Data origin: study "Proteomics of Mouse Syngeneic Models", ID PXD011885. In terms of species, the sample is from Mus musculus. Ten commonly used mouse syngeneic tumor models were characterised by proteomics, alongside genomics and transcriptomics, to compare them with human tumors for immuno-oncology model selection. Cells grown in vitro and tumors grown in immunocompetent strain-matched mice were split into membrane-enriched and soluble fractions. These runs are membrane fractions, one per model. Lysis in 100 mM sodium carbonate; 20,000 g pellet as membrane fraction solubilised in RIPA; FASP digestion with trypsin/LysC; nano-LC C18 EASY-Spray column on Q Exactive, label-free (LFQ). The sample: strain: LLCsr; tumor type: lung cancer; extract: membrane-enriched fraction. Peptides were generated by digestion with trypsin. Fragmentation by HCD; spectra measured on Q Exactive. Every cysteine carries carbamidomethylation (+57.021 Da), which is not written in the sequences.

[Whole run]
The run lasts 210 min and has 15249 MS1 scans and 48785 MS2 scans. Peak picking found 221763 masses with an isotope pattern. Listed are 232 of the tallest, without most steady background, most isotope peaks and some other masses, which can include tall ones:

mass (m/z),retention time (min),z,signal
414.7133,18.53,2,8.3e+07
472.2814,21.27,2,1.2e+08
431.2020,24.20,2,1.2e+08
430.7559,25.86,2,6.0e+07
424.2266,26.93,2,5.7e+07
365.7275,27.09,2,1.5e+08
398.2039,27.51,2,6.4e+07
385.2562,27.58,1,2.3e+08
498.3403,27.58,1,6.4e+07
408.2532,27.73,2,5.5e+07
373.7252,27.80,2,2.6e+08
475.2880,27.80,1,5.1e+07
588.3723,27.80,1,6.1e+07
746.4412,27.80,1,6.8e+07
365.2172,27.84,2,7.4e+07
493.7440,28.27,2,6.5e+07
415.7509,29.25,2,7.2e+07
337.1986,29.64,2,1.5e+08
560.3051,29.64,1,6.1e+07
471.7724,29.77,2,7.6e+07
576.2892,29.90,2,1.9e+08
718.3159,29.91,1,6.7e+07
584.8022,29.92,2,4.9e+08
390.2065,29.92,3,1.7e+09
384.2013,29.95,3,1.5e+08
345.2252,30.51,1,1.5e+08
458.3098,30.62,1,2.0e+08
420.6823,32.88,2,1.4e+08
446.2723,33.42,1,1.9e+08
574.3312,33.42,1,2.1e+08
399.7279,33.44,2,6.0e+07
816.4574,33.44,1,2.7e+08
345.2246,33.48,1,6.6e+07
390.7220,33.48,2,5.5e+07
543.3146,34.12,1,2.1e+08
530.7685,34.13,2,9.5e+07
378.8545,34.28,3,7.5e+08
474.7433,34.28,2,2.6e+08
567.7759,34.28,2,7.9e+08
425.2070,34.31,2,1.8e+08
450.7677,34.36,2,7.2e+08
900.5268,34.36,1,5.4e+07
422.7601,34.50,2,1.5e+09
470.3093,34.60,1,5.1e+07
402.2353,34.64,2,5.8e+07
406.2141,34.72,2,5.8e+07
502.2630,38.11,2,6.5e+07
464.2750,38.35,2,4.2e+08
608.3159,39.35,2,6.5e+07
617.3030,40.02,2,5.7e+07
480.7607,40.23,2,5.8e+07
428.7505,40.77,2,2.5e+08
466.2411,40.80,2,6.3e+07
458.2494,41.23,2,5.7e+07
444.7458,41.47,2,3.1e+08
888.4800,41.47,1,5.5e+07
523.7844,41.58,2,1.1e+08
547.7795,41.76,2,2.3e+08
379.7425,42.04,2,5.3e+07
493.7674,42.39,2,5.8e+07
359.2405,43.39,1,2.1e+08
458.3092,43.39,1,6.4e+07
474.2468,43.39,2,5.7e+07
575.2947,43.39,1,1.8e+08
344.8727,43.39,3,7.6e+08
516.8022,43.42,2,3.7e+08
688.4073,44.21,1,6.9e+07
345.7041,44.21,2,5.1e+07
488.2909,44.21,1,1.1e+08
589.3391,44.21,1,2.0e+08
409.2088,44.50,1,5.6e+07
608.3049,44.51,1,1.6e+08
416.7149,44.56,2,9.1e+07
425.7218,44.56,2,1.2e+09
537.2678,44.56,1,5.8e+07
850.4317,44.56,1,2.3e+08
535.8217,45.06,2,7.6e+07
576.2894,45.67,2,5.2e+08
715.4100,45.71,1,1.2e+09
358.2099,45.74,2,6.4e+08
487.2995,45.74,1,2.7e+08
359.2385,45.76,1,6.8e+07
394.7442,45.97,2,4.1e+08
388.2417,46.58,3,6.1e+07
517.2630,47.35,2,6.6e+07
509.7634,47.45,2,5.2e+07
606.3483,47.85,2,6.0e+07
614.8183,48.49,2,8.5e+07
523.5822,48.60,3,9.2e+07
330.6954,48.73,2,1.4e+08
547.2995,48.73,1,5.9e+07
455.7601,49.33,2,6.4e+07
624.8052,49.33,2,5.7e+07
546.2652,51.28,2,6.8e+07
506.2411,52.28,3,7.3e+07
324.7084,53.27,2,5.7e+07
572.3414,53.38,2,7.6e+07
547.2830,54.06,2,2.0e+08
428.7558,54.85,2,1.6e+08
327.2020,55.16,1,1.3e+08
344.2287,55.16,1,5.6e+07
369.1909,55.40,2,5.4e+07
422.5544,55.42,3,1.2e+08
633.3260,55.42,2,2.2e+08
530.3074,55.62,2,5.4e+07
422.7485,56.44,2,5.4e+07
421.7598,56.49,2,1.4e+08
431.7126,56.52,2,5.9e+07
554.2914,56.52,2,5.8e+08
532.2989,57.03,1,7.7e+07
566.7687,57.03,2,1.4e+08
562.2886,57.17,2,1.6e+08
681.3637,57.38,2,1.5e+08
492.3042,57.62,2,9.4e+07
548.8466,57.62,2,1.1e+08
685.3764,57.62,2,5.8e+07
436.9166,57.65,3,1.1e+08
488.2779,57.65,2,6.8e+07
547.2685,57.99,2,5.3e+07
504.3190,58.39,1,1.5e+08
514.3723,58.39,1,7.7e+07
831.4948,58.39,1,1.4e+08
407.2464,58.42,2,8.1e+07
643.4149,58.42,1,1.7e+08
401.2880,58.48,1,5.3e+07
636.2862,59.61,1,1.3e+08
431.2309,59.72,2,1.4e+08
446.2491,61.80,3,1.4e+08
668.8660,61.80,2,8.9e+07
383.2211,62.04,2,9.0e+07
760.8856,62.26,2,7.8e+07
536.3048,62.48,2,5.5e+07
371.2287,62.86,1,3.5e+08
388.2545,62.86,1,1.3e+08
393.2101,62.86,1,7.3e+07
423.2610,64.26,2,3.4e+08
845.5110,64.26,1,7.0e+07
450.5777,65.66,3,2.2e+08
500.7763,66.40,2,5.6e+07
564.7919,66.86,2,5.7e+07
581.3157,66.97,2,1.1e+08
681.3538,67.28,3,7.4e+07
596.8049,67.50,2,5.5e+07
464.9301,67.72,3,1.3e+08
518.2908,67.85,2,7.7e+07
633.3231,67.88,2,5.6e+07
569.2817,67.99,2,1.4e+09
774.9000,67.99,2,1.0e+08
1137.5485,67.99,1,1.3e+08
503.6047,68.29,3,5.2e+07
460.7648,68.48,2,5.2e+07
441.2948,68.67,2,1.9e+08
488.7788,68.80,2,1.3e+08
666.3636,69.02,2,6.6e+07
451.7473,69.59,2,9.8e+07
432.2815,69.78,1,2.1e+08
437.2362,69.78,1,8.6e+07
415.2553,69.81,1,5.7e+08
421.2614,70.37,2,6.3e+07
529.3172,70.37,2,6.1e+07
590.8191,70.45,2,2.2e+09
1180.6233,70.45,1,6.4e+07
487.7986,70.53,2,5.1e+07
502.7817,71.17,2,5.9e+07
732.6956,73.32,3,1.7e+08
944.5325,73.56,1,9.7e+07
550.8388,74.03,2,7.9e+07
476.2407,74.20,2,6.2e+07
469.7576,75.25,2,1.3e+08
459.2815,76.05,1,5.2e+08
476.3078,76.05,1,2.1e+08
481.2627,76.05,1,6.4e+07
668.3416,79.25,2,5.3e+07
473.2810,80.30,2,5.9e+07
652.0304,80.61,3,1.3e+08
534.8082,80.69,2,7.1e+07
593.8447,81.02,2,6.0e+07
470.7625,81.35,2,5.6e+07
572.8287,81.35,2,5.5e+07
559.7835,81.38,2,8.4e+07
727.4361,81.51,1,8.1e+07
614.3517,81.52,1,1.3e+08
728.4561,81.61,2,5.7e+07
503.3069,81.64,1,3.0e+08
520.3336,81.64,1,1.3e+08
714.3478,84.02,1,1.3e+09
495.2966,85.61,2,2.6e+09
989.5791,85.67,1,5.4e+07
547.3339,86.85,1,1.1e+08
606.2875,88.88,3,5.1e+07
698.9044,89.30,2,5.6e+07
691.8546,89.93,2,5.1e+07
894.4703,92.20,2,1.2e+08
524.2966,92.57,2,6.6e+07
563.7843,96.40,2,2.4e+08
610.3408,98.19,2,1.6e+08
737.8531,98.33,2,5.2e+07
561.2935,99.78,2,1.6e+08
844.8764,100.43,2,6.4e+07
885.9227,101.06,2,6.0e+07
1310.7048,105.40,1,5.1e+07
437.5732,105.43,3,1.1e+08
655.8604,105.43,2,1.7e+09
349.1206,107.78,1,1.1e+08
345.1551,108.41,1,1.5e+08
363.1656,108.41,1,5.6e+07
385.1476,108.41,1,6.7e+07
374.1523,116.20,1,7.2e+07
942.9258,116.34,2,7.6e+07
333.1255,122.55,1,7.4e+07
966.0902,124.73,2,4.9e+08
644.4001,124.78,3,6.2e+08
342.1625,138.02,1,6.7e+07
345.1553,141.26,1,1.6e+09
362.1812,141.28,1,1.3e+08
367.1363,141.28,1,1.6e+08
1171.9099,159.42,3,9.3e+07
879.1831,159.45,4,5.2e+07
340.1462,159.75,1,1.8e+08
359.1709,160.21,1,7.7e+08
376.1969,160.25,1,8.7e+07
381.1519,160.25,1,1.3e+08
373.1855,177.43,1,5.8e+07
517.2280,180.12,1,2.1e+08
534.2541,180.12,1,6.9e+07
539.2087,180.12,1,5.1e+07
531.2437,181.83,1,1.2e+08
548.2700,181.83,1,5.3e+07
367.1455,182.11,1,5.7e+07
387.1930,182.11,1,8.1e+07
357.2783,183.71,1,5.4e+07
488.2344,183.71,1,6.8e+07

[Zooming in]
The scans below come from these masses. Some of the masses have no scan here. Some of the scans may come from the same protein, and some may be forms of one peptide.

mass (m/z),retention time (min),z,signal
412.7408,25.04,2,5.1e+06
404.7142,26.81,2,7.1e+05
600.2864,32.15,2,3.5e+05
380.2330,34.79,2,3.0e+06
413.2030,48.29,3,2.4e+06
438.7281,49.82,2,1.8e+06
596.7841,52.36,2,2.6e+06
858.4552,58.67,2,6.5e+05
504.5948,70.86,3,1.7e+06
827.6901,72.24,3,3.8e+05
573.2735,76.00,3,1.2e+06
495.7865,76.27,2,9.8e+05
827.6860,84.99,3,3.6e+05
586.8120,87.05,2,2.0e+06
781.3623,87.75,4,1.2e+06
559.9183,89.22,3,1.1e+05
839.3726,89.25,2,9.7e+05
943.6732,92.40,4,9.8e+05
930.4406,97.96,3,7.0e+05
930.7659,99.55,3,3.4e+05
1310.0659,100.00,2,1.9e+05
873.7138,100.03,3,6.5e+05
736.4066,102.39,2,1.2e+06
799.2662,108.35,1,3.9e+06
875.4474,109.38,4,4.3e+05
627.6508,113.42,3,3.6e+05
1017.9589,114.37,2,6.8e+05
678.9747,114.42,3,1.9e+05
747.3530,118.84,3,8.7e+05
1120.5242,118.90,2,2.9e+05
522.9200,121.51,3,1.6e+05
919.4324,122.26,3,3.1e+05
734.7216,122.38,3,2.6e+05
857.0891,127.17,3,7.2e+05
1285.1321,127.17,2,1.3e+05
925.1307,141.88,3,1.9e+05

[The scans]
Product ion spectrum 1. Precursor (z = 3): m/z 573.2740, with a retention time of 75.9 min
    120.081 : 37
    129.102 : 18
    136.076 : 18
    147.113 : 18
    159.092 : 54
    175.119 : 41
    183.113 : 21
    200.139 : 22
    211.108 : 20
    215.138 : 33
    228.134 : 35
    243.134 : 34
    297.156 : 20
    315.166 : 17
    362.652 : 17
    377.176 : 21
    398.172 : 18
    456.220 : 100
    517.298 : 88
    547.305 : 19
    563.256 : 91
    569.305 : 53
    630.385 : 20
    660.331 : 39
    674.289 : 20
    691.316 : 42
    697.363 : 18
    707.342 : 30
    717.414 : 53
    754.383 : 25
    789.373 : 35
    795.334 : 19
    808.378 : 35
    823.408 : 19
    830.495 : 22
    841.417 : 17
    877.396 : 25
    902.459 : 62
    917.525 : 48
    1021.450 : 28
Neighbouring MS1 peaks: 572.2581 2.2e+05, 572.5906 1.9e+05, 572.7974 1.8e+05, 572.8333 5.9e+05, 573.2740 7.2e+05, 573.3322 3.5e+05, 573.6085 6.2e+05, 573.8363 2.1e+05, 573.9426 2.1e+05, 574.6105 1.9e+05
Candidates:
1. RSPDLQGSWQWSDR (high, 99%)
From: Lymphocyte antigen 75 (Ly75, Q60767)
Explained peaks: y1 at 175.119; y3 at 377.176; y4 at 563.256; y5 at 691.316; y6 at 877.396; y8 at 1021.450; b4 at 456.220; b5 at 569.305; b6 at 697.363; b7 at 754.383; b8 at 841.417; y5-NH3 at 674.289; b8-H2O at 823.408; imm. W at 159.092

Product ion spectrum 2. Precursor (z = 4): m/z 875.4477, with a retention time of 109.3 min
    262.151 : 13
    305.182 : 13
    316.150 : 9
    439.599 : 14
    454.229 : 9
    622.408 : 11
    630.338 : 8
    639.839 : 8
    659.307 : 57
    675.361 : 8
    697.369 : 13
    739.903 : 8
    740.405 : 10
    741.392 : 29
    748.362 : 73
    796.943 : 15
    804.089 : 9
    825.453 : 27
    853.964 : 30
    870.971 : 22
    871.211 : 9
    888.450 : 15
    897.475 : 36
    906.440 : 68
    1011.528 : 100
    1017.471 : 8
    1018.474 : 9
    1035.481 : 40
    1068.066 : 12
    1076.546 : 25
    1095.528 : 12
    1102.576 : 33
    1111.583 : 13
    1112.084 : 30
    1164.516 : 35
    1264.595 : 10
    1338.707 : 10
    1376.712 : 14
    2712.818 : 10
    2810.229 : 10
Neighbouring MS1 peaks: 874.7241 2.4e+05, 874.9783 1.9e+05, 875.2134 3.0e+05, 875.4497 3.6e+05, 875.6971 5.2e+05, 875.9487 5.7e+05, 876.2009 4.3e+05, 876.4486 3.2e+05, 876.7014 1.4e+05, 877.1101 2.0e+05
Candidates:
1. SREPQVKPQLDLSIDSLDLSLEEGTPCSVASK (fairly high, 90%)
From: Nuclear mitotic apparatus protein 1 (Numa1, E9Q7G0)
Explained peaks: y3 at 305.182; y7 at 748.362; y9 at 906.440; y10 at 1035.481; y11 at 1164.516; b6 at 697.369; b7 at 825.453; b11^2 at 639.839; b13^2 at 739.903; b15^2 at 853.964; b16^2 at 897.475; b18^2 at 1011.528; b19^2 at 1068.066; b20^2 at 1111.583; b20^3 at 741.392; y10-H2O at 1017.471; b20-H2O^2 at 1102.576; int. DLS at 316.150; int. EPQV at 454.229; b13^2+i at 740.405; y10-H2O+i at 1018.474; b20^2+i at 1112.084

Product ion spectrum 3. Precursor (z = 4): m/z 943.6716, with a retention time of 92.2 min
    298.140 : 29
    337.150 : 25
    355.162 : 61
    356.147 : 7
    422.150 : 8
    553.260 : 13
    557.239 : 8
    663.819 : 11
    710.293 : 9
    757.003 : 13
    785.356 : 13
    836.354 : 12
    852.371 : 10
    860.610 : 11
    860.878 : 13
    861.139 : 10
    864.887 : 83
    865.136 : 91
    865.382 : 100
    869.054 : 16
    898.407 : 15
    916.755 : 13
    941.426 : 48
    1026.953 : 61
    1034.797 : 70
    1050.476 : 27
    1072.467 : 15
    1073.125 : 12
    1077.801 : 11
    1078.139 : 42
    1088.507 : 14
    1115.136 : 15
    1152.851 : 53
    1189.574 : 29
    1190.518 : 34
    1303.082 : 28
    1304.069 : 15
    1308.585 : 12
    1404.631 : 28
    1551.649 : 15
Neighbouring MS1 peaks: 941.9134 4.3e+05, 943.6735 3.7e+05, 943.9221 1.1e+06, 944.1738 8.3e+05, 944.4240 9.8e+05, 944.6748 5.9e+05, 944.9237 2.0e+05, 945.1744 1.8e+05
Candidates:
1. VSEPQEPEEAAPKPDDPCPEGWHTFPSSLSCYK (fairly high, 90%)
From: Lymphocyte antigen 75 (Ly75, Q60767)
Explained peaks: y4 at 557.239; y8 at 941.426; y9 at 1088.507; y10 at 1189.574; y11^2 at 663.819; y13^2 at 785.356; y15^2 at 898.407; y17^2 at 1026.953; y20^2 at 1190.518; y22^2 at 1303.082; y22^3 at 869.054; y28^3 at 1077.801; y30^3 at 1152.851; y30^4 at 864.887; b28^2 at 1551.649; b28^3 at 1034.797; b29^3 at 1072.467; y11-H2O at 1308.585; b3-H2O at 298.140; int. EPQ-H2O at 337.150; int. EPQ at 355.162; int. EPE at 356.147; int. PKPDD at 553.260; y30^4+i at 865.136; y30^4+2i at 865.382

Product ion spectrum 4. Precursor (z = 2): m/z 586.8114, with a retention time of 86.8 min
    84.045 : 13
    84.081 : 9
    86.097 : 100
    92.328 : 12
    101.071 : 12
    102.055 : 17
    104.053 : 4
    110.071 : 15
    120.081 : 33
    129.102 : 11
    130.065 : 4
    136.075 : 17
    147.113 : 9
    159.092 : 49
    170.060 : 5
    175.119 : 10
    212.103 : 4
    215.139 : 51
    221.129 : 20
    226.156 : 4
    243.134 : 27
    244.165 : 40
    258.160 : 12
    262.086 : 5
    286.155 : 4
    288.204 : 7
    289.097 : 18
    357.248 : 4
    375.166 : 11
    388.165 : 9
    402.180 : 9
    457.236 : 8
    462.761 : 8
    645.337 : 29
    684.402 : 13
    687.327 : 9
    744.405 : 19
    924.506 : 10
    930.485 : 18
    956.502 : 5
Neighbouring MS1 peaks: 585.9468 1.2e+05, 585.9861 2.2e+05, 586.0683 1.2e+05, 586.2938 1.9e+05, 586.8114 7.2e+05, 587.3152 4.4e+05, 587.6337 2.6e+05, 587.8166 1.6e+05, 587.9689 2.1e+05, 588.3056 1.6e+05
Candidates:
1. LEWVCQIPK (high, 99%)
From: Lymphocyte antigen 75 (Ly75, Q60767)
Explained peaks: y1 at 147.113; y2 at 244.165; y3 at 357.248; y5 at 645.337; y6 at 744.405; y7 at 930.485; b2 at 243.134; y1-H2O at 129.102; y2-H2O at 226.156; y7-NH3^2 at 457.236; a2 at 215.139; int. WV-CO at 258.160; int. WV at 286.155; int. CQ at 289.097; int. VCQ at 388.165; int. CQI at 402.180; imm. E-H2O at 84.045; imm. K-NH3 at 84.081; imm. L/I at 86.097; imm. Q at 101.071; imm. E at 102.055; imm. W at 159.092

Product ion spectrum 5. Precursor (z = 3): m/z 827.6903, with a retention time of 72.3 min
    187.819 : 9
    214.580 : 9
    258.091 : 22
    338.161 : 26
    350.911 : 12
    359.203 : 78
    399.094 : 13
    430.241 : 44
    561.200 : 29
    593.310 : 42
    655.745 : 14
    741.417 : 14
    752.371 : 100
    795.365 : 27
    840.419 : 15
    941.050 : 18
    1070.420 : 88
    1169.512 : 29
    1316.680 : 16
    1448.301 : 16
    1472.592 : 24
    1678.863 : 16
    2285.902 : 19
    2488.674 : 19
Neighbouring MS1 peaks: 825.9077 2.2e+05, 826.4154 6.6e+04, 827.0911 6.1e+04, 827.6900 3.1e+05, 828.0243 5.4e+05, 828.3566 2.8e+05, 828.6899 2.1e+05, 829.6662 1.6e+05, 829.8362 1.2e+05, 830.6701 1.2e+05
Candidates:
1. HFAPPTTPCSTDVCDSDYAPSR (fairly high, 90%)
From: Low-density lipoprotein receptor-related protein 6 (Lrp6, O88572)
Explained peaks: y3 at 359.203; y4 at 430.241; y5 at 593.310; y7 at 795.365; y9 at 1070.420; y13 at 1472.592; b7 at 752.371; b3-H2O at 338.161; int. PC at 258.091; int. PCSTD at 561.200

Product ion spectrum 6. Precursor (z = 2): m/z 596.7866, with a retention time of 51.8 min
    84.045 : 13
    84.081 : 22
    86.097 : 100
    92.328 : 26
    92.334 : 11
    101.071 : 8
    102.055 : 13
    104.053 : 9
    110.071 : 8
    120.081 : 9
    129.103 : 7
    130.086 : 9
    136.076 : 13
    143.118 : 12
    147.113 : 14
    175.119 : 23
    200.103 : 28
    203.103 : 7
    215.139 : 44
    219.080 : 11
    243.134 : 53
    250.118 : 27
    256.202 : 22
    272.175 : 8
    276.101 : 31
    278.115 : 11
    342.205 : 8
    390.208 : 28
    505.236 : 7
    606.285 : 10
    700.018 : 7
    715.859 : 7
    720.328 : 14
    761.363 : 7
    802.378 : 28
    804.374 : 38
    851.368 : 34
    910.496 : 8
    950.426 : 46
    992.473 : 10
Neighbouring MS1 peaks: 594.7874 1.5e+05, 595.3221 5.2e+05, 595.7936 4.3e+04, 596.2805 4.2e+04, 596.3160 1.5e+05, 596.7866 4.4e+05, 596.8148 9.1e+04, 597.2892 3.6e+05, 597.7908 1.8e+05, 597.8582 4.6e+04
Candidates:
1. IEVMNTDGTGR (high, 99%)
From: Low-density lipoprotein receptor-related protein 6 (Lrp6, O88572)
Explained peaks: y1 at 175.119; y4 at 390.208; y5 at 505.236; y6 at 606.285; y7 at 720.328; y8 at 851.368; b2 at 243.134; b3 at 342.205; a2 at 215.139; imm. E-H2O at 84.045; imm. L/I at 86.097; imm. E at 102.055; imm. M at 104.053

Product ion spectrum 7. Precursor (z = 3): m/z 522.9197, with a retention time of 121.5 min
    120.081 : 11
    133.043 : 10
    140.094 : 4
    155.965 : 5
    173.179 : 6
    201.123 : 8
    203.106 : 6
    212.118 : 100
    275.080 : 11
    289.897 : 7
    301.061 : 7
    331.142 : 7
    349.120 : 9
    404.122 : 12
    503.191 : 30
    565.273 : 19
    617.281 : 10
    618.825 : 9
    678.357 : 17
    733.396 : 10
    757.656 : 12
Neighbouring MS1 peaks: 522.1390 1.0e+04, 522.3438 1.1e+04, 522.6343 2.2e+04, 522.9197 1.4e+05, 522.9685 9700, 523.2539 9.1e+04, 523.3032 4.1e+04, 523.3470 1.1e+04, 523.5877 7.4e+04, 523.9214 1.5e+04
Candidates:
1. NCEVLCLIDQFR (fairly high, 90%)
From: Low-density lipoprotein receptor-related protein 6 (Lrp6, O88572)
Explained peaks: y4 at 565.273; y5 at 678.357; b2 at 275.080; b3 at 404.122; b4 at 503.191; imm. F at 120.081; imm. C(cam) at 133.043

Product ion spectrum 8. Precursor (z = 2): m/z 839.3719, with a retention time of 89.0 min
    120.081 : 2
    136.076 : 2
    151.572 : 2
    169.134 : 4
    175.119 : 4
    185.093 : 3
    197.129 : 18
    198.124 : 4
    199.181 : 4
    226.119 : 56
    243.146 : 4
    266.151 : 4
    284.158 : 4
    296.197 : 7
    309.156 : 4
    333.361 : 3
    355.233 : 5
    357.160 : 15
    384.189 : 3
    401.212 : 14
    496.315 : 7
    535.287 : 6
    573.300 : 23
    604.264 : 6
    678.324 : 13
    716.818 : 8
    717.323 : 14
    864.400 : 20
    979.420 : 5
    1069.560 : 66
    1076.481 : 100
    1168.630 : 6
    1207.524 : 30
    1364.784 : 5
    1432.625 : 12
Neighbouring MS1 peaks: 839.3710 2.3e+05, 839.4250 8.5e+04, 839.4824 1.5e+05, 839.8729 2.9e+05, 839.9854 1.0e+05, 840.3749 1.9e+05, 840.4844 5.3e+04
Candidates:
1. GSTPQMPDWYNPER (high, 99%)
From: Lymphocyte antigen 75 (Ly75, Q60767)
Explained peaks: y1 at 175.119; y3 at 401.212; y5 at 678.324; y6 at 864.400; y7 at 979.420; y8 at 1076.481; y9 at 1207.524; y9^2 at 604.264; y11 at 1432.625; y11^2 at 716.818; y3-NH3 at 384.189; int. PQ-CO at 198.124; int. PQ at 226.119; int. PQM at 357.160; imm. Y at 136.076; y11^2+i at 717.323

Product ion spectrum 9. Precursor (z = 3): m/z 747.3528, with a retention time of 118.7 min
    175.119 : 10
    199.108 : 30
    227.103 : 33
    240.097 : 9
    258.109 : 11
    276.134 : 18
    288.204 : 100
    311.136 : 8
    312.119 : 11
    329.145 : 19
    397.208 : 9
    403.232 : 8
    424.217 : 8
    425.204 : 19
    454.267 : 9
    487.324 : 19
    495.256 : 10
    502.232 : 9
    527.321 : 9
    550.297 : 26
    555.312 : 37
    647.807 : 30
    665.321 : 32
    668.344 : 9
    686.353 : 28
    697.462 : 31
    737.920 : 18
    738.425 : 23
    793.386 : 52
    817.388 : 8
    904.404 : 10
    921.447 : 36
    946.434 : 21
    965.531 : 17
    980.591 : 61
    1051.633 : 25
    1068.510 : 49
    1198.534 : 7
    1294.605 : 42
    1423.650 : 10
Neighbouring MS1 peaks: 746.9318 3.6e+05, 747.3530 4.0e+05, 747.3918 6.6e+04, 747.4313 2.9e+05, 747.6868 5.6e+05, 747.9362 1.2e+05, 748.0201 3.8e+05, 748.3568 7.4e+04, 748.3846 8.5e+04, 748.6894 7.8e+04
Candidates:
1. TPVSAVMMEPEFQQDFDIR (high, 99%)
From: Lymphocyte antigen 75 (Ly75, Q60767)
Explained peaks: y1 at 175.119; y2 at 288.204; y3 at 403.232; y4 at 550.297; y5 at 665.321; y6 at 793.386; y7 at 921.447; y8 at 1068.510; y10 at 1294.605; y10^2 at 647.807; y11 at 1423.650; b2 at 199.108; b6 at 555.312; b7 at 686.353; b8 at 817.388; b9 at 946.434; y7-NH3 at 904.404; b7-H2O at 668.344; a6 at 527.321; int. EP at 227.103; int. FQ at 276.134; int. PVSAV at 454.267; int. PEFQ at 502.232
Probably mixed in: QEALAPWPIIGLGK [z=2] - b2 at 258.109; b3 at 329.145; y5 at 487.324; y7 at 697.462; y9 at 980.591; y10 at 1051.633

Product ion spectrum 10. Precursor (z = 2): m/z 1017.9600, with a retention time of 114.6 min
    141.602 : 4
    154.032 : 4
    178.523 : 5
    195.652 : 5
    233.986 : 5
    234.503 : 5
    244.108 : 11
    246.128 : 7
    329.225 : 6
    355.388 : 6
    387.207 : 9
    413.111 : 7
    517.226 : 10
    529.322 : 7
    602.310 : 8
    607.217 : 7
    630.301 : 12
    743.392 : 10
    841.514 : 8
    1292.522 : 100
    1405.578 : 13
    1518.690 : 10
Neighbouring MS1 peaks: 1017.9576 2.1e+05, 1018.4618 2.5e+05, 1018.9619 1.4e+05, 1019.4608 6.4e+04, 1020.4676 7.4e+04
Candidates:
1. WGICLLPESGCEGNWEK (fairly high, 90%)
From: Lymphocyte antigen 75 (Ly75, Q60767)
Explained peaks: y11 at 1292.522; y13 at 1518.690; b2 at 244.108; b4 at 517.226; b5 at 630.301; b6 at 743.392; a5 at 602.310; int. ICL at 387.207

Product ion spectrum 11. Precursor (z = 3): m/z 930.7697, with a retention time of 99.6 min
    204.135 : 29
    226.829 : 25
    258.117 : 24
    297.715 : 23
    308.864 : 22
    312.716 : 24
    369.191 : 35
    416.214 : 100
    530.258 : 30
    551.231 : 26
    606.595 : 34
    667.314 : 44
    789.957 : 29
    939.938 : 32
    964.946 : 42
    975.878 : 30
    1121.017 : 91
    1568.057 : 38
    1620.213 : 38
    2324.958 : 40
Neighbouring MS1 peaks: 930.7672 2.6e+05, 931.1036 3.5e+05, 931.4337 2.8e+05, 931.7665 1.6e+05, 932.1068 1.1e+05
Candidates:
1. VTWYEALNACSQSGGELASVHNPN[Deamidated]GK (low, 60%)
2. other (low, 40%)
From: Lymphocyte antigen 75 (Ly75, Q60767), if the peptide is right
Explained peaks: y2 at 204.135; y4 at 416.214; y5 at 530.258; y6 at 667.314; y22^2 at 1121.017; b3-H2O at 369.191

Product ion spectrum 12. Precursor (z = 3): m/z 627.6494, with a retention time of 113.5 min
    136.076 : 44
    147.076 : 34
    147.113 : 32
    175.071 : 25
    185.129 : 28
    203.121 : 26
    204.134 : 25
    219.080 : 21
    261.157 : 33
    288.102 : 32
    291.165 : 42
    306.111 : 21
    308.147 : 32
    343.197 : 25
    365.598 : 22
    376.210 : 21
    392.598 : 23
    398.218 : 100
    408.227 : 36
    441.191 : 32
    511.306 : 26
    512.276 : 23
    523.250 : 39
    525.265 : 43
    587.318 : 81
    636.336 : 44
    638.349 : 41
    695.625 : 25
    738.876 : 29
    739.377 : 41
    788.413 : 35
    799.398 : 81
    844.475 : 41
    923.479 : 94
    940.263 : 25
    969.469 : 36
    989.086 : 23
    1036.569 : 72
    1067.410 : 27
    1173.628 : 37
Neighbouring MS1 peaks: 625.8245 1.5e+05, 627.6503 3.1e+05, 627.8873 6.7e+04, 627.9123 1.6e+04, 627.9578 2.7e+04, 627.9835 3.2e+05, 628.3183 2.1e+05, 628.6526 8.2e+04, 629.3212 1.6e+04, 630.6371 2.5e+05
Candidates:
1. SSMVTMAHLADVLSFSGK (high, 99%)
From: Protein misato homolog 1 (Msto1, Q2YDW2)
Explained peaks: y1 at 147.113; y2 at 204.134; y3 at 291.165; y5 at 525.265; y6 at 638.349; y9 at 923.479; y10 at 1036.569; y11 at 1173.628; y11^2 at 587.318; y14^2 at 738.876; y15^2 at 788.413; b2 at 175.071; b3 at 306.111; b3-H2O at 288.102; a2 at 147.076; int. LA at 185.129; int. SM at 219.080; int. TMAH at 441.191; y14^2+i at 739.377

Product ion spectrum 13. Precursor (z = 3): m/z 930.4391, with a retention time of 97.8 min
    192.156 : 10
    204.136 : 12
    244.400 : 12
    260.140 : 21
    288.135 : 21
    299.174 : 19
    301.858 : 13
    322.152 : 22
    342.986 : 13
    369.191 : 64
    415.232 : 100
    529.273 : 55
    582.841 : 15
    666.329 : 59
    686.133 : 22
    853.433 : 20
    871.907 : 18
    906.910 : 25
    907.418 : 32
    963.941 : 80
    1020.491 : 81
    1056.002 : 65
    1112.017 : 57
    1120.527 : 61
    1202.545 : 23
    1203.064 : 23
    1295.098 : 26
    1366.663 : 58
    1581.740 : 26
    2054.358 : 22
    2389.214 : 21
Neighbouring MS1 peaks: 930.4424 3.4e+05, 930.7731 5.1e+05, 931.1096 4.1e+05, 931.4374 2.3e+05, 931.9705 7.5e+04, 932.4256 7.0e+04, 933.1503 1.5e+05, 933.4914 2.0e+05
Candidates:
1. VTWYEALNACSQSGGELASVHNPNGK (fairly high, 90%)
From: Lymphocyte antigen 75 (Ly75, Q60767)
Explained peaks: y2 at 204.136; y4 at 415.232; y5 at 529.273; y6 at 666.329; y14 at 1366.663; y16 at 1581.740; y18^2 at 906.910; y19^2 at 963.941; y20^2 at 1020.491; y21^2 at 1056.002; y22^2 at 1120.527; y24^2 at 1295.098; y22-NH3^2 at 1112.017; b3-H2O at 369.191; int. TW-CO at 260.140; int. TW at 288.135; int. ALN at 299.174; y18^2+i at 907.418

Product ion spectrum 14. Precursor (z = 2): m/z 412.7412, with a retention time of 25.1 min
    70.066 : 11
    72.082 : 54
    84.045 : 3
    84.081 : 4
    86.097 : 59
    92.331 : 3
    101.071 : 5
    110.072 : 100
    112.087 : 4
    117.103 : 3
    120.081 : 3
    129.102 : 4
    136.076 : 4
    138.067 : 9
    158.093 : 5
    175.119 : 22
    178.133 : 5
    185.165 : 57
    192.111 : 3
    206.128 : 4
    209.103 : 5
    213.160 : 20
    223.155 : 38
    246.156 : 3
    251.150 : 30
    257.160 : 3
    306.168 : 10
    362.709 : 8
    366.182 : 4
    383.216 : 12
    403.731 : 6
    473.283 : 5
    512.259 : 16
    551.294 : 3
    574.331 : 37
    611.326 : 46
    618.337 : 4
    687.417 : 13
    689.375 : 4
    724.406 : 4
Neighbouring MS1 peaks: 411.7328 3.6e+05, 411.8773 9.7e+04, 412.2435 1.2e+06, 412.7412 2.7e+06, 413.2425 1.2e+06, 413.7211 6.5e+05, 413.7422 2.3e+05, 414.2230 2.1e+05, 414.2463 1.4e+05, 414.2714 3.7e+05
Candidates:
1. HLTAQVR (high, 99%)
From: Nuclear mitotic apparatus protein 1 (Numa1, E9Q7G0)
Explained peaks: y1 at 175.119; y4 at 473.283; y5 at 574.331; y6 at 687.417; b2 at 251.150; b5 at 551.294; y1-NH3 at 158.093; y2-NH3 at 257.160; a2 at 223.155; p-H2O^2 at 403.731; imm. V at 72.082; imm. Q-NH3 at 84.045; imm. L/I at 86.097; imm. Q at 101.071; imm. H at 110.072; imm. R-NH3 at 112.087

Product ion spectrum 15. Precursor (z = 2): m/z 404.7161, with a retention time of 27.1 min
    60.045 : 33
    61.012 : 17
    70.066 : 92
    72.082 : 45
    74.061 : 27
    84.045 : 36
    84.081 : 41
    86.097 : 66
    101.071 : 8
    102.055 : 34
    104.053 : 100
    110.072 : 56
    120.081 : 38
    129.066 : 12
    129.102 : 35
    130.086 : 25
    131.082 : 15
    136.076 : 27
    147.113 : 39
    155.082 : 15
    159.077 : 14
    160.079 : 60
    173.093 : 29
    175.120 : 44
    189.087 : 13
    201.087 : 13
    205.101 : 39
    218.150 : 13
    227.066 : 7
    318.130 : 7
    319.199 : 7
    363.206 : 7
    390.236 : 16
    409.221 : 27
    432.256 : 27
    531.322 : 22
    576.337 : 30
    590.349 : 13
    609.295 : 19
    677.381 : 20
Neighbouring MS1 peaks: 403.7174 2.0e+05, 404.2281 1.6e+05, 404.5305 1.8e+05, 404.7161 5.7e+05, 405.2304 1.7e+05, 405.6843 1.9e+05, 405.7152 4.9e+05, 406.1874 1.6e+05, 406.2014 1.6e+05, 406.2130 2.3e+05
Candidates:
1. MTSVATAK (high, 99%)
From: Low-density lipoprotein receptor-related protein 6 (Lrp6, O88572)
Explained peaks: y1 at 147.113; y2 at 218.150; y3 at 319.199; y4 at 390.236; y6 at 576.337; y7 at 677.381; y1-H2O at 129.102; y1-NH3 at 130.086; a2 at 205.101; imm. S at 60.045; imm. V at 72.082; imm. T at 74.061; imm. K-NH3 at 84.081; imm. M at 104.053

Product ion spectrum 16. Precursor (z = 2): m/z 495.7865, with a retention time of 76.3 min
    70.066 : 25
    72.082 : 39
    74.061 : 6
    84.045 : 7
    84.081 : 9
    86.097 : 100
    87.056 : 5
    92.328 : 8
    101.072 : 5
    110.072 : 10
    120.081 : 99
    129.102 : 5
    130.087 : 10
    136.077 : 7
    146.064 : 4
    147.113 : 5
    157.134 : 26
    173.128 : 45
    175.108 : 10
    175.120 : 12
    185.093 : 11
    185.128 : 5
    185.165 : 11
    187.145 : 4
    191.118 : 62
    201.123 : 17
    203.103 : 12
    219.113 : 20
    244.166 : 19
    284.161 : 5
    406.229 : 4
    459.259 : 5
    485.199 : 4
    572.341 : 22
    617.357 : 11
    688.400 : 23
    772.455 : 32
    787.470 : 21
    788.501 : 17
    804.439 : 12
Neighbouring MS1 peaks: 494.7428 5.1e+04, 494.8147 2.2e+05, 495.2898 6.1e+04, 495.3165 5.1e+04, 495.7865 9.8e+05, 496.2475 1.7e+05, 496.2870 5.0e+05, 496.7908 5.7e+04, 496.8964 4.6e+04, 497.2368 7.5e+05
Candidates:
1. AFSILNTPK (high, 99%)
From: Nuclear mitotic apparatus protein 1 (Numa1, E9Q7G0)
Explained peaks: y1 at 147.113; y2 at 244.166; y4 at 459.259; y5 at 572.341; y7 at 772.455; b2 at 219.113; y1-H2O at 129.102; y1-NH3 at 130.087; a2 at 191.118; int. SI-CO at 173.128; int. SI at 201.123; imm. P at 70.066; imm. T at 74.061; imm. K-NH3 at 84.081; imm. L/I at 86.097; imm. N at 87.056; imm. F at 120.081

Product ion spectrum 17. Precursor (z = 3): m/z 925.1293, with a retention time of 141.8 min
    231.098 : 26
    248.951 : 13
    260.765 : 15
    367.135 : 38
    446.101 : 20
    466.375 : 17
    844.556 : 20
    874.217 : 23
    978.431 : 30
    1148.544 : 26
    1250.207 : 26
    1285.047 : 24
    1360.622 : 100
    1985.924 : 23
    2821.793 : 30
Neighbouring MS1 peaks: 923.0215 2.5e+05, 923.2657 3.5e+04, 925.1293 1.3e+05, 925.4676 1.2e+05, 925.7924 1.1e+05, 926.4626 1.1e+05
Candidates:
1. TESVQNVVVSGLLSPDGLACDWLGEK (low, 60%)
2. other (low, 40%)
From: a variant or close relative of Low-density lipoprotein receptor-related protein 6 (Lrp6, O88572), if the peptide is right
Explained peaks: y8 at 978.431; y10 at 1148.544; y12 at 1360.622; b2 at 231.098

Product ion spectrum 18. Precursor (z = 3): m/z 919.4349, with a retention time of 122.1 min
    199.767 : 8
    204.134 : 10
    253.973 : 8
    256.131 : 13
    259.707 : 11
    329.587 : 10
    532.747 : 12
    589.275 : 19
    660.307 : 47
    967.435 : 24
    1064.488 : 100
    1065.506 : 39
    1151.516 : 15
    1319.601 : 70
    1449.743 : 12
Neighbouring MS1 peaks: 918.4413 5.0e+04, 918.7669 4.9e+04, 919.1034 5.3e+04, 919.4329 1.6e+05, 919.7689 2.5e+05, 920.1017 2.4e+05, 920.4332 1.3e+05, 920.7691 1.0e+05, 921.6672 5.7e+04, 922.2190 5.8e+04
Candidates:
1. QAVTFSNWNFLEPASPGGCVAMSTGK (low, 60%)
2. other (low, 40%)
From: Lymphocyte antigen 75 (Ly75, Q60767), if the peptide is right
Explained peaks: y2 at 204.134; y10 at 967.435; y11 at 1064.488; y11^2 at 532.747; y12 at 1151.516; y14 at 1319.601; y14^2 at 660.307; int. PAS at 256.131

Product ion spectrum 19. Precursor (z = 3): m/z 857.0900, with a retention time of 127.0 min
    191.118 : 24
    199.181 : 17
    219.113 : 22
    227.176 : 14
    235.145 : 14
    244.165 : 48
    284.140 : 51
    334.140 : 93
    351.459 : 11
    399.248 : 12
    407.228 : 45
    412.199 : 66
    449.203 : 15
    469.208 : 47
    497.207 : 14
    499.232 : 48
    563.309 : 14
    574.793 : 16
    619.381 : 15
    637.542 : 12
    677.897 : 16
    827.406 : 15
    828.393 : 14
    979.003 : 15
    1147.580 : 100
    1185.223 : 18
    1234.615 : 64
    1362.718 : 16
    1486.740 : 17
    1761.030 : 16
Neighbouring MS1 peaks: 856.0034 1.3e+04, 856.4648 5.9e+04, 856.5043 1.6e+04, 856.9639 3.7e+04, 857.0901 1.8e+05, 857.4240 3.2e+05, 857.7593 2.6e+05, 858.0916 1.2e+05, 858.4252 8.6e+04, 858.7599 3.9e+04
Candidates:
1. AFDYVPWQSLQSPGDCVVLYPK (fairly high, 90%)
From: Lymphocyte antigen 75 (Ly75, Q60767)
Explained peaks: y2 at 244.165; y3 at 407.228; y5 at 619.381; y10 at 1147.580; y11 at 1234.615; b2 at 219.113; b3 at 334.140; b4 at 497.207; a2 at 191.118; a4 at 469.208; int. PW at 284.140; int. PWQ at 412.199; int. PWQS at 499.232

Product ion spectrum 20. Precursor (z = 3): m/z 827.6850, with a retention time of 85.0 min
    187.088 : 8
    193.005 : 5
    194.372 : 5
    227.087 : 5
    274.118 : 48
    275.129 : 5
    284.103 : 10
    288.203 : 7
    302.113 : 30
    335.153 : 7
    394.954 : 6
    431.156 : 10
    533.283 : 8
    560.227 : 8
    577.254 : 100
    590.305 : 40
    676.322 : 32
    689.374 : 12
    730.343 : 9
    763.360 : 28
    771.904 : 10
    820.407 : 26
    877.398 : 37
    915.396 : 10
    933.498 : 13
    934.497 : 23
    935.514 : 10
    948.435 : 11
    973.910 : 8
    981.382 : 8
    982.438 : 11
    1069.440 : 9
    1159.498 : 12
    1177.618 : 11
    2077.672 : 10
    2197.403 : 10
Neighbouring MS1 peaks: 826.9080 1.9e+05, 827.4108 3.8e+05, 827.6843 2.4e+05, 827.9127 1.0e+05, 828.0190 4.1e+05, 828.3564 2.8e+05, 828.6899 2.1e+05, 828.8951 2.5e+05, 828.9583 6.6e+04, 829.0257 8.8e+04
Candidates:
1. DWESPYSHDLDTSANSVGNACR (fairly high, 90%)
From: 5'-3' exonuclease PLD3 (Pld3, O35405)
Explained peaks: y2 at 335.153; y5 at 577.254; y6 at 676.322; y7 at 763.360; y8 at 877.398; y9 at 948.435; y18^2 at 982.438; b2 at 302.113; b3 at 431.156; y5-NH3 at 560.227; b2-H2O at 284.103; a2 at 274.118

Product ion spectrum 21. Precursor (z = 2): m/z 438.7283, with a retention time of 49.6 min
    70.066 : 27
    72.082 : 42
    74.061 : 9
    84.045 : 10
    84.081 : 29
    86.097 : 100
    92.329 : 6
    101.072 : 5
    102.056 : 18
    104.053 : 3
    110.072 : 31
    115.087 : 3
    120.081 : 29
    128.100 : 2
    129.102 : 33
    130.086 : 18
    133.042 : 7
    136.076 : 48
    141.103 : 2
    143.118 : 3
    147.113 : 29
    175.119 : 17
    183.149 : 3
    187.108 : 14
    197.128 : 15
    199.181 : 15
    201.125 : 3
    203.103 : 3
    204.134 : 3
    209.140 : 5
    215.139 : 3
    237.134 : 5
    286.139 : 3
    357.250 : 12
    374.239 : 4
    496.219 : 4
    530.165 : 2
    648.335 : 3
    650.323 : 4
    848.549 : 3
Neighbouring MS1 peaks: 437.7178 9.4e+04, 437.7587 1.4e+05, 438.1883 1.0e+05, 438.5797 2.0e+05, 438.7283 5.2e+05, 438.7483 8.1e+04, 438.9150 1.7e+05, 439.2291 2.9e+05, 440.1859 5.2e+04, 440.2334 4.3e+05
Candidates: no reliable match

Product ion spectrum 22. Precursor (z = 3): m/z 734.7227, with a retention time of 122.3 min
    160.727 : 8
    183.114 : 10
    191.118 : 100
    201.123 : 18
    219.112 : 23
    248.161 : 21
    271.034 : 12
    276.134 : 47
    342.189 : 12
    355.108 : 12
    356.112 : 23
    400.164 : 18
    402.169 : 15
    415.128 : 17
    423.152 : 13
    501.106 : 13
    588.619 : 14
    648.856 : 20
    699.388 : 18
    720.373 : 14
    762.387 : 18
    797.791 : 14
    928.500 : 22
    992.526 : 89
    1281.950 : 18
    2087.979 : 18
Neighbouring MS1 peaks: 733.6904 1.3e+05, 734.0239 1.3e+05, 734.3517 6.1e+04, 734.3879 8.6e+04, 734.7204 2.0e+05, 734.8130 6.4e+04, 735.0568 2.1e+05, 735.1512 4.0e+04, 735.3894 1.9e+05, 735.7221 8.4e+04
Candidates:
1. AFGADLISMHSLADVEVVVTK (fairly high, 90%)
From: Lymphocyte antigen 75 (Ly75, Q60767)
Explained peaks: y2 at 248.161; y12^2 at 648.856; y17^2 at 928.500; y19^2 at 992.526; b2 at 219.112; b3 at 276.134; a2 at 191.118; int. IS-H2O at 183.114; int. IS at 201.123

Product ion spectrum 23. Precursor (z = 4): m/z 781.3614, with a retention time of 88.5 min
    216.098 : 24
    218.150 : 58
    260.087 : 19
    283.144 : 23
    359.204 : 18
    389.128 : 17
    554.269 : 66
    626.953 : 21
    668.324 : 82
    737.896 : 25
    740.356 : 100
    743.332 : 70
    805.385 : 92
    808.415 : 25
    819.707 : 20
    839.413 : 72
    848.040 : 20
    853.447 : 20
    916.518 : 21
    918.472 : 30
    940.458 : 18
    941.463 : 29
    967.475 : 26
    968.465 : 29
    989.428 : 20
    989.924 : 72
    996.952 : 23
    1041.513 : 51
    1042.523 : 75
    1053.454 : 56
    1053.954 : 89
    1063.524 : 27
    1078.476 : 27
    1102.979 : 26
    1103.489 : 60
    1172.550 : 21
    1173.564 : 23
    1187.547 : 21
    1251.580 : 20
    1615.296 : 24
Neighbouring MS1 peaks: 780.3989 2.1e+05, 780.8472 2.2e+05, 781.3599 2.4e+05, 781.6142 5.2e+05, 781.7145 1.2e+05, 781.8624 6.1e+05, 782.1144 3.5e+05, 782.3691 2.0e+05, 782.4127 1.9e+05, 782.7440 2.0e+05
Candidates:
1. RDGPQWVQYGGHCYASDQVLHSFSEAK (high, 99%)
From: Lymphocyte antigen 75 (Ly75, Q60767)
Explained peaks: y2 at 218.150; y6 at 668.324; y7 at 805.385; y8 at 918.472; y16^3 at 626.953; y18^2 at 996.952; y19^2 at 1078.476; b5 at 554.269; b6 at 740.356; b7 at 839.413; b8 at 967.475; b10 at 1187.547; b17^2 at 989.428; b18^2 at 1053.454; b19^2 at 1102.979; b22^3 at 848.040; b18^2+i at 1053.954; b19^2+i at 1103.489

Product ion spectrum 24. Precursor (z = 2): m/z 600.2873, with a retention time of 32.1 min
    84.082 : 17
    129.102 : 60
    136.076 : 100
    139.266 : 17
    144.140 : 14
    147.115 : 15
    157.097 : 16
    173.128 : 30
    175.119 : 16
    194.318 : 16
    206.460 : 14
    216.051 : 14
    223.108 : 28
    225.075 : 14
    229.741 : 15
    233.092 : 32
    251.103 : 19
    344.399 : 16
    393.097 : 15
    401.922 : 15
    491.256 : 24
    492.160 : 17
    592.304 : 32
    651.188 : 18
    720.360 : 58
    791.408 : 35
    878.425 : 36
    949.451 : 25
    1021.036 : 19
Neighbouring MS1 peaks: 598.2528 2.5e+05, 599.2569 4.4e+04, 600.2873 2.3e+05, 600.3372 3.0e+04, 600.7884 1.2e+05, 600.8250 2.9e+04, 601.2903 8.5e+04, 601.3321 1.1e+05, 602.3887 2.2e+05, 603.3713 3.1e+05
Candidates:
1. YSASAQTGASTR (high, 99%)
From: Lysophosphatidic acid receptor 2 (Lpar2, Q9JL06)
Explained peaks: y1 at 175.119; y5 at 491.256; y6 at 592.304; y7 at 720.360; y8 at 791.408; y9 at 878.425; b2 at 251.103; b2-H2O at 233.092; a2 at 223.108; imm. Y at 136.076

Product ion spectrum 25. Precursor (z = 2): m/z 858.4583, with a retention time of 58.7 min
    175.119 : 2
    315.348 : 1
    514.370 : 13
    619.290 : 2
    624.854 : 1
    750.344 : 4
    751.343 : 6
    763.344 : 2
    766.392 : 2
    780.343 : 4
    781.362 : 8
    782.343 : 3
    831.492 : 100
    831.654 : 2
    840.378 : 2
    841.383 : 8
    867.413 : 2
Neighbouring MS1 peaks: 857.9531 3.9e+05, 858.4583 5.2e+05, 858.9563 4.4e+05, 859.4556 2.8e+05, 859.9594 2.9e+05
Candidates:
1. MARQDVSPFGNIPKR (low, 40%)
2. other (low, 60%)
From: Glypican-5 (Gpc5, Q8CAL5), if the peptide is right
Explained peaks: y1 at 175.119; y7 at 831.492; b8-H2O at 867.413

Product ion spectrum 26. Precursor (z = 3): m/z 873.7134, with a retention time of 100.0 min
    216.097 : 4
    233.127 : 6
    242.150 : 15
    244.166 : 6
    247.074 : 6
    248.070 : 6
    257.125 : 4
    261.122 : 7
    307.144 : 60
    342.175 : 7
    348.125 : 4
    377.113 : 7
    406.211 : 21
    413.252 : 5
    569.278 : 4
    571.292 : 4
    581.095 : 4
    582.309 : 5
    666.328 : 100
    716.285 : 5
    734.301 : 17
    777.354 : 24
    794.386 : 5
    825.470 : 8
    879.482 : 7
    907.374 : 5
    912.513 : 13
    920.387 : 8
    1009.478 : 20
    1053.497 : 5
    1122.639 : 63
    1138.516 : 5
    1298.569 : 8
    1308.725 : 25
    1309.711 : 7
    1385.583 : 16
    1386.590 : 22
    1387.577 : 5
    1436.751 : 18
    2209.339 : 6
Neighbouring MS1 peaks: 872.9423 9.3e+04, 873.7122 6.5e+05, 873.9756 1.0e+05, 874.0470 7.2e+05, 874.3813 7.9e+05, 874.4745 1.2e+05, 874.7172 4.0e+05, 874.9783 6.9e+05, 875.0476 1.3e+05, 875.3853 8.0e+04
Candidates:
1. MDTESGLWQSVSCESQQPYVCK (high, 99%)
From: Lymphocyte antigen 75 (Ly75, Q60767)
Explained peaks: y2 at 307.144; y3 at 406.211; y4 at 569.278; y5 at 666.328; y6 at 794.386; y8 at 1009.478; y9 at 1138.516; y10 at 1298.569; y11 at 1385.583; b2 at 247.074; b3 at 348.125; b7 at 734.301; b8 at 920.387; y6-NH3 at 777.354; b7-H2O at 716.285; int. QS at 216.097; int. PY-CO at 233.127; int. SC at 248.070; int. QQ at 257.125; int. PY at 261.122; int. SCE at 377.113; y11+i at 1386.590

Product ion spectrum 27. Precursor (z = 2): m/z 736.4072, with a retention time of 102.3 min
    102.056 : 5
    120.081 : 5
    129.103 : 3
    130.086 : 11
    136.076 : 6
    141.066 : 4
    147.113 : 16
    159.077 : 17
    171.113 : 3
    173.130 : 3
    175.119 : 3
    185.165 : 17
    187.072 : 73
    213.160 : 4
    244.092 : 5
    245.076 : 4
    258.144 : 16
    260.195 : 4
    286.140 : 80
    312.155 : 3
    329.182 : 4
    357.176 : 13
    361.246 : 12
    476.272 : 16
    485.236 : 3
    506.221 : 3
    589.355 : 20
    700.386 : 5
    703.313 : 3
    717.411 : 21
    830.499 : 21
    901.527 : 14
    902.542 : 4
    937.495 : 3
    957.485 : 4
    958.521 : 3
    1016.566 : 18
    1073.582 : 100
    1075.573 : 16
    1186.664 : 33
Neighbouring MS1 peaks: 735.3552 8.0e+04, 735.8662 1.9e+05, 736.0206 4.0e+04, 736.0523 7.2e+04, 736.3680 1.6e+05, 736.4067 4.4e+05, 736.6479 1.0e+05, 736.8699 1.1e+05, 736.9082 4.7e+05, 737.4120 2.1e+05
Candidates:
1. GEVLGDALQLDTLK (high, 99%)
From: Nuclear mitotic apparatus protein 1 (Numa1, E9Q7G0)
Explained peaks: y1 at 147.113; y2 at 260.195; y3 at 361.246; y4 at 476.272; y5 at 589.355; y6 at 717.411; y7 at 830.499; y8 at 901.527; y9 at 1016.566; y10 at 1073.582; y11 at 1186.664; b2 at 187.072; b3 at 286.140; y1-H2O at 129.103; y1-NH3 at 130.086; y6-NH3 at 700.386; a2 at 159.077; a3 at 258.144; int. LG at 171.113; int. VL-CO at 185.165; int. VL at 213.160; int. GDA at 244.092; int. QLD at 357.176; imm. E at 102.056

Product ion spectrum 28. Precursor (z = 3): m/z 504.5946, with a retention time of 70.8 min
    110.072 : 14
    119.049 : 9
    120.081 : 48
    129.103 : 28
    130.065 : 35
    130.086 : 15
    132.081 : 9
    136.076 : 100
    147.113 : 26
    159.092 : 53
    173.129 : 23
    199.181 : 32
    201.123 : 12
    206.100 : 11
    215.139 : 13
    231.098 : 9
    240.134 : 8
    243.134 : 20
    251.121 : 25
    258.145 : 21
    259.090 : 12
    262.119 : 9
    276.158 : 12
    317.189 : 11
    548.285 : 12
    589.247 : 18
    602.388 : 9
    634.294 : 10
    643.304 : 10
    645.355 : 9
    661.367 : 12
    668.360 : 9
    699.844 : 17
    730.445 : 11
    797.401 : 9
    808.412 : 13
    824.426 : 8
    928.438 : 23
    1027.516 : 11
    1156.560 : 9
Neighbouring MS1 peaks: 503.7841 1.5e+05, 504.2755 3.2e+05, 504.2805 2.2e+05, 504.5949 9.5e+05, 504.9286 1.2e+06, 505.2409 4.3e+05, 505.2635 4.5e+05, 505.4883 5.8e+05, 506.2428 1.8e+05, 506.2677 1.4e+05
Candidates:
1. ILEEVMEKETYK (high, 99%)
From: Endoplasmic reticulum junction formation protein lunapark (Lnpk, Q7TQ95)
Explained peaks: y1 at 147.113; y5 at 668.360; y6 at 797.401; y7 at 928.438; y8 at 1027.516; y9 at 1156.560; y10^2 at 643.304; y11^2 at 699.844; y1-H2O at 129.103; y1-NH3 at 130.086; y4-NH3^2 at 262.119; y10-H2O^2 at 634.294; a2 at 199.181; imm. Y at 136.076

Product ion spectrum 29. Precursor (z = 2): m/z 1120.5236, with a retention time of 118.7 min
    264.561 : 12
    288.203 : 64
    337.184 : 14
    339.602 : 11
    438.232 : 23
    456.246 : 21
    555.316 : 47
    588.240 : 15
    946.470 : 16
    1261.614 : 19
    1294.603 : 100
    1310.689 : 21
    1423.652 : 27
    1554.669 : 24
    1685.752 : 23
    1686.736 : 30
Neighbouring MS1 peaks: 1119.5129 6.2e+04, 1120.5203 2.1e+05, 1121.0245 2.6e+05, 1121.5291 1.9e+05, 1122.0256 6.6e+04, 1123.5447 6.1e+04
The same neutral mass as scan 9, at another charge and at about the same time. The peaks in common include that scan's b6, y2, y10 and y11.
Candidates:
1. TPVSAVMMEPEFQQDFDIR (fairly high, 90%)
From: Lymphocyte antigen 75 (Ly75, Q60767)
Explained peaks: y2 at 288.203; y10 at 1294.603; y11 at 1423.652; y12 at 1554.669; y13 at 1685.752; b5 at 456.246; b6 at 555.316; b5-H2O at 438.232

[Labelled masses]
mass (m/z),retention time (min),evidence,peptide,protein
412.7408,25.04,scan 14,HLTAQVR,Numa1
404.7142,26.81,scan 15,MTSVATAK,Lrp6
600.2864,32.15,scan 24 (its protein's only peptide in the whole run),YSASAQTGASTR,Lpar2 (rests on one peptide)
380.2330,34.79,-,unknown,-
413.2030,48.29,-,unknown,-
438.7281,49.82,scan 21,unknown,-
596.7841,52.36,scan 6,IEVMNTDGTGR,Lrp6
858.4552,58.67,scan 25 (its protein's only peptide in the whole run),MARQDVSPFGNIPKR (only a guess),"Gpc5, if the peptide is right (rests on one peptide)"
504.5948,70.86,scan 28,ILEEVMEKETYK,Lnpk
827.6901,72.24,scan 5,HFAPPTTPCSTDVCDSDYAPSR,Lrp6
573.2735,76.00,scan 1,RSPDLQGSWQWSDR,Ly75
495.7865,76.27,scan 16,AFSILNTPK,Numa1
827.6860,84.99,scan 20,DWESPYSHDLDTSANSVGNACR,Pld3
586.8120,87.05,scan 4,LEWVCQIPK,Ly75
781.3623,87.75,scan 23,RDGPQWVQYGGHCYASDQVLHSFSEAK,Ly75
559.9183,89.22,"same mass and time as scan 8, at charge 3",GSTPQMPDWYNPER,Ly75
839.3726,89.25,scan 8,GSTPQMPDWYNPER,Ly75
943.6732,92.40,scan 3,VSEPQEPEEAAPKPDDPCPEGWHTFPSSLSCYK,Ly75
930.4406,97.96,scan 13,VTWYEALNACSQSGGELASVHNPNGK,Ly75
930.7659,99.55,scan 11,VTWYEALNACSQSGGELASVHNPN[Deamidated]GK (uncertain),"Ly75, if the peptide is right"
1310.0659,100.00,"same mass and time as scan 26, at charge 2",MDTESGLWQSVSCESQQPYVCK,Ly75
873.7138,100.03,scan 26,MDTESGLWQSVSCESQQPYVCK,Ly75
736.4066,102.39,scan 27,GEVLGDALQLDTLK,Numa1
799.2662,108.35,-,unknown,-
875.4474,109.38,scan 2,SREPQVKPQLDLSIDSLDLSLEEGTPCSVASK,Numa1
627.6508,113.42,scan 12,SSMVTMAHLADVLSFSGK,Msto1
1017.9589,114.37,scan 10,WGICLLPESGCEGNWEK,Ly75
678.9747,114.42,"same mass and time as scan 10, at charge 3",WGICLLPESGCEGNWEK,Ly75
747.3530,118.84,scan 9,TPVSAVMMEPEFQQDFDIR,Ly75
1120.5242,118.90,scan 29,TPVSAVMMEPEFQQDFDIR,Ly75
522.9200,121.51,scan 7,NCEVLCLIDQFR,Lrp6
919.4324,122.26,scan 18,QAVTFSNWNFLEPASPGGCVAMSTGK (uncertain),"Ly75, if the peptide is right"
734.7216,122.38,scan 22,AFGADLISMHSLADVEVVVTK,Ly75
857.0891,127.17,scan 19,AFDYVPWQSLQSPGDCVVLYPK,Ly75
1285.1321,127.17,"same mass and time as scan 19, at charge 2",AFDYVPWQSLQSPGDCVVLYPK,Ly75
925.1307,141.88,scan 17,TESVQNVVVSGLLSPDGLACDWLGEK (uncertain),"a variant or close relative of Lrp6, if the peptide is right"

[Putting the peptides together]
- Scans 1, 3, 4, 8, 9, 10, 13, 19, 22, 23, 26 and 29: 11 peptides of Lymphocyte antigen 75 (Ly75, Q60767). These scans cover residues 206-222, 320-341, 391-411, 626-658, 718-750, 786-808, 1414-1439, 1474-1495 and 1535-1561 of its 1723 residues. Scans 11 and 18 may belong here too.
- Scans 2, 14, 16 and 27: 4 peptides of Nuclear mitotic apparatus protein 1 (Numa1, E9Q7G0). These scans cover residues 404-417, 1657-1663, 1691-1722 and 2031-2039 of its 2094 residues.
- Scans 5, 6, 7 and 15: 4 peptides of Low-density lipoprotein receptor-related protein 6 (Lrp6, O88572). These scans cover residues 514-524, 1321-1332, 1524-1545 and 1547-1554 of its 1613 residues. Scan 17 may belong here too.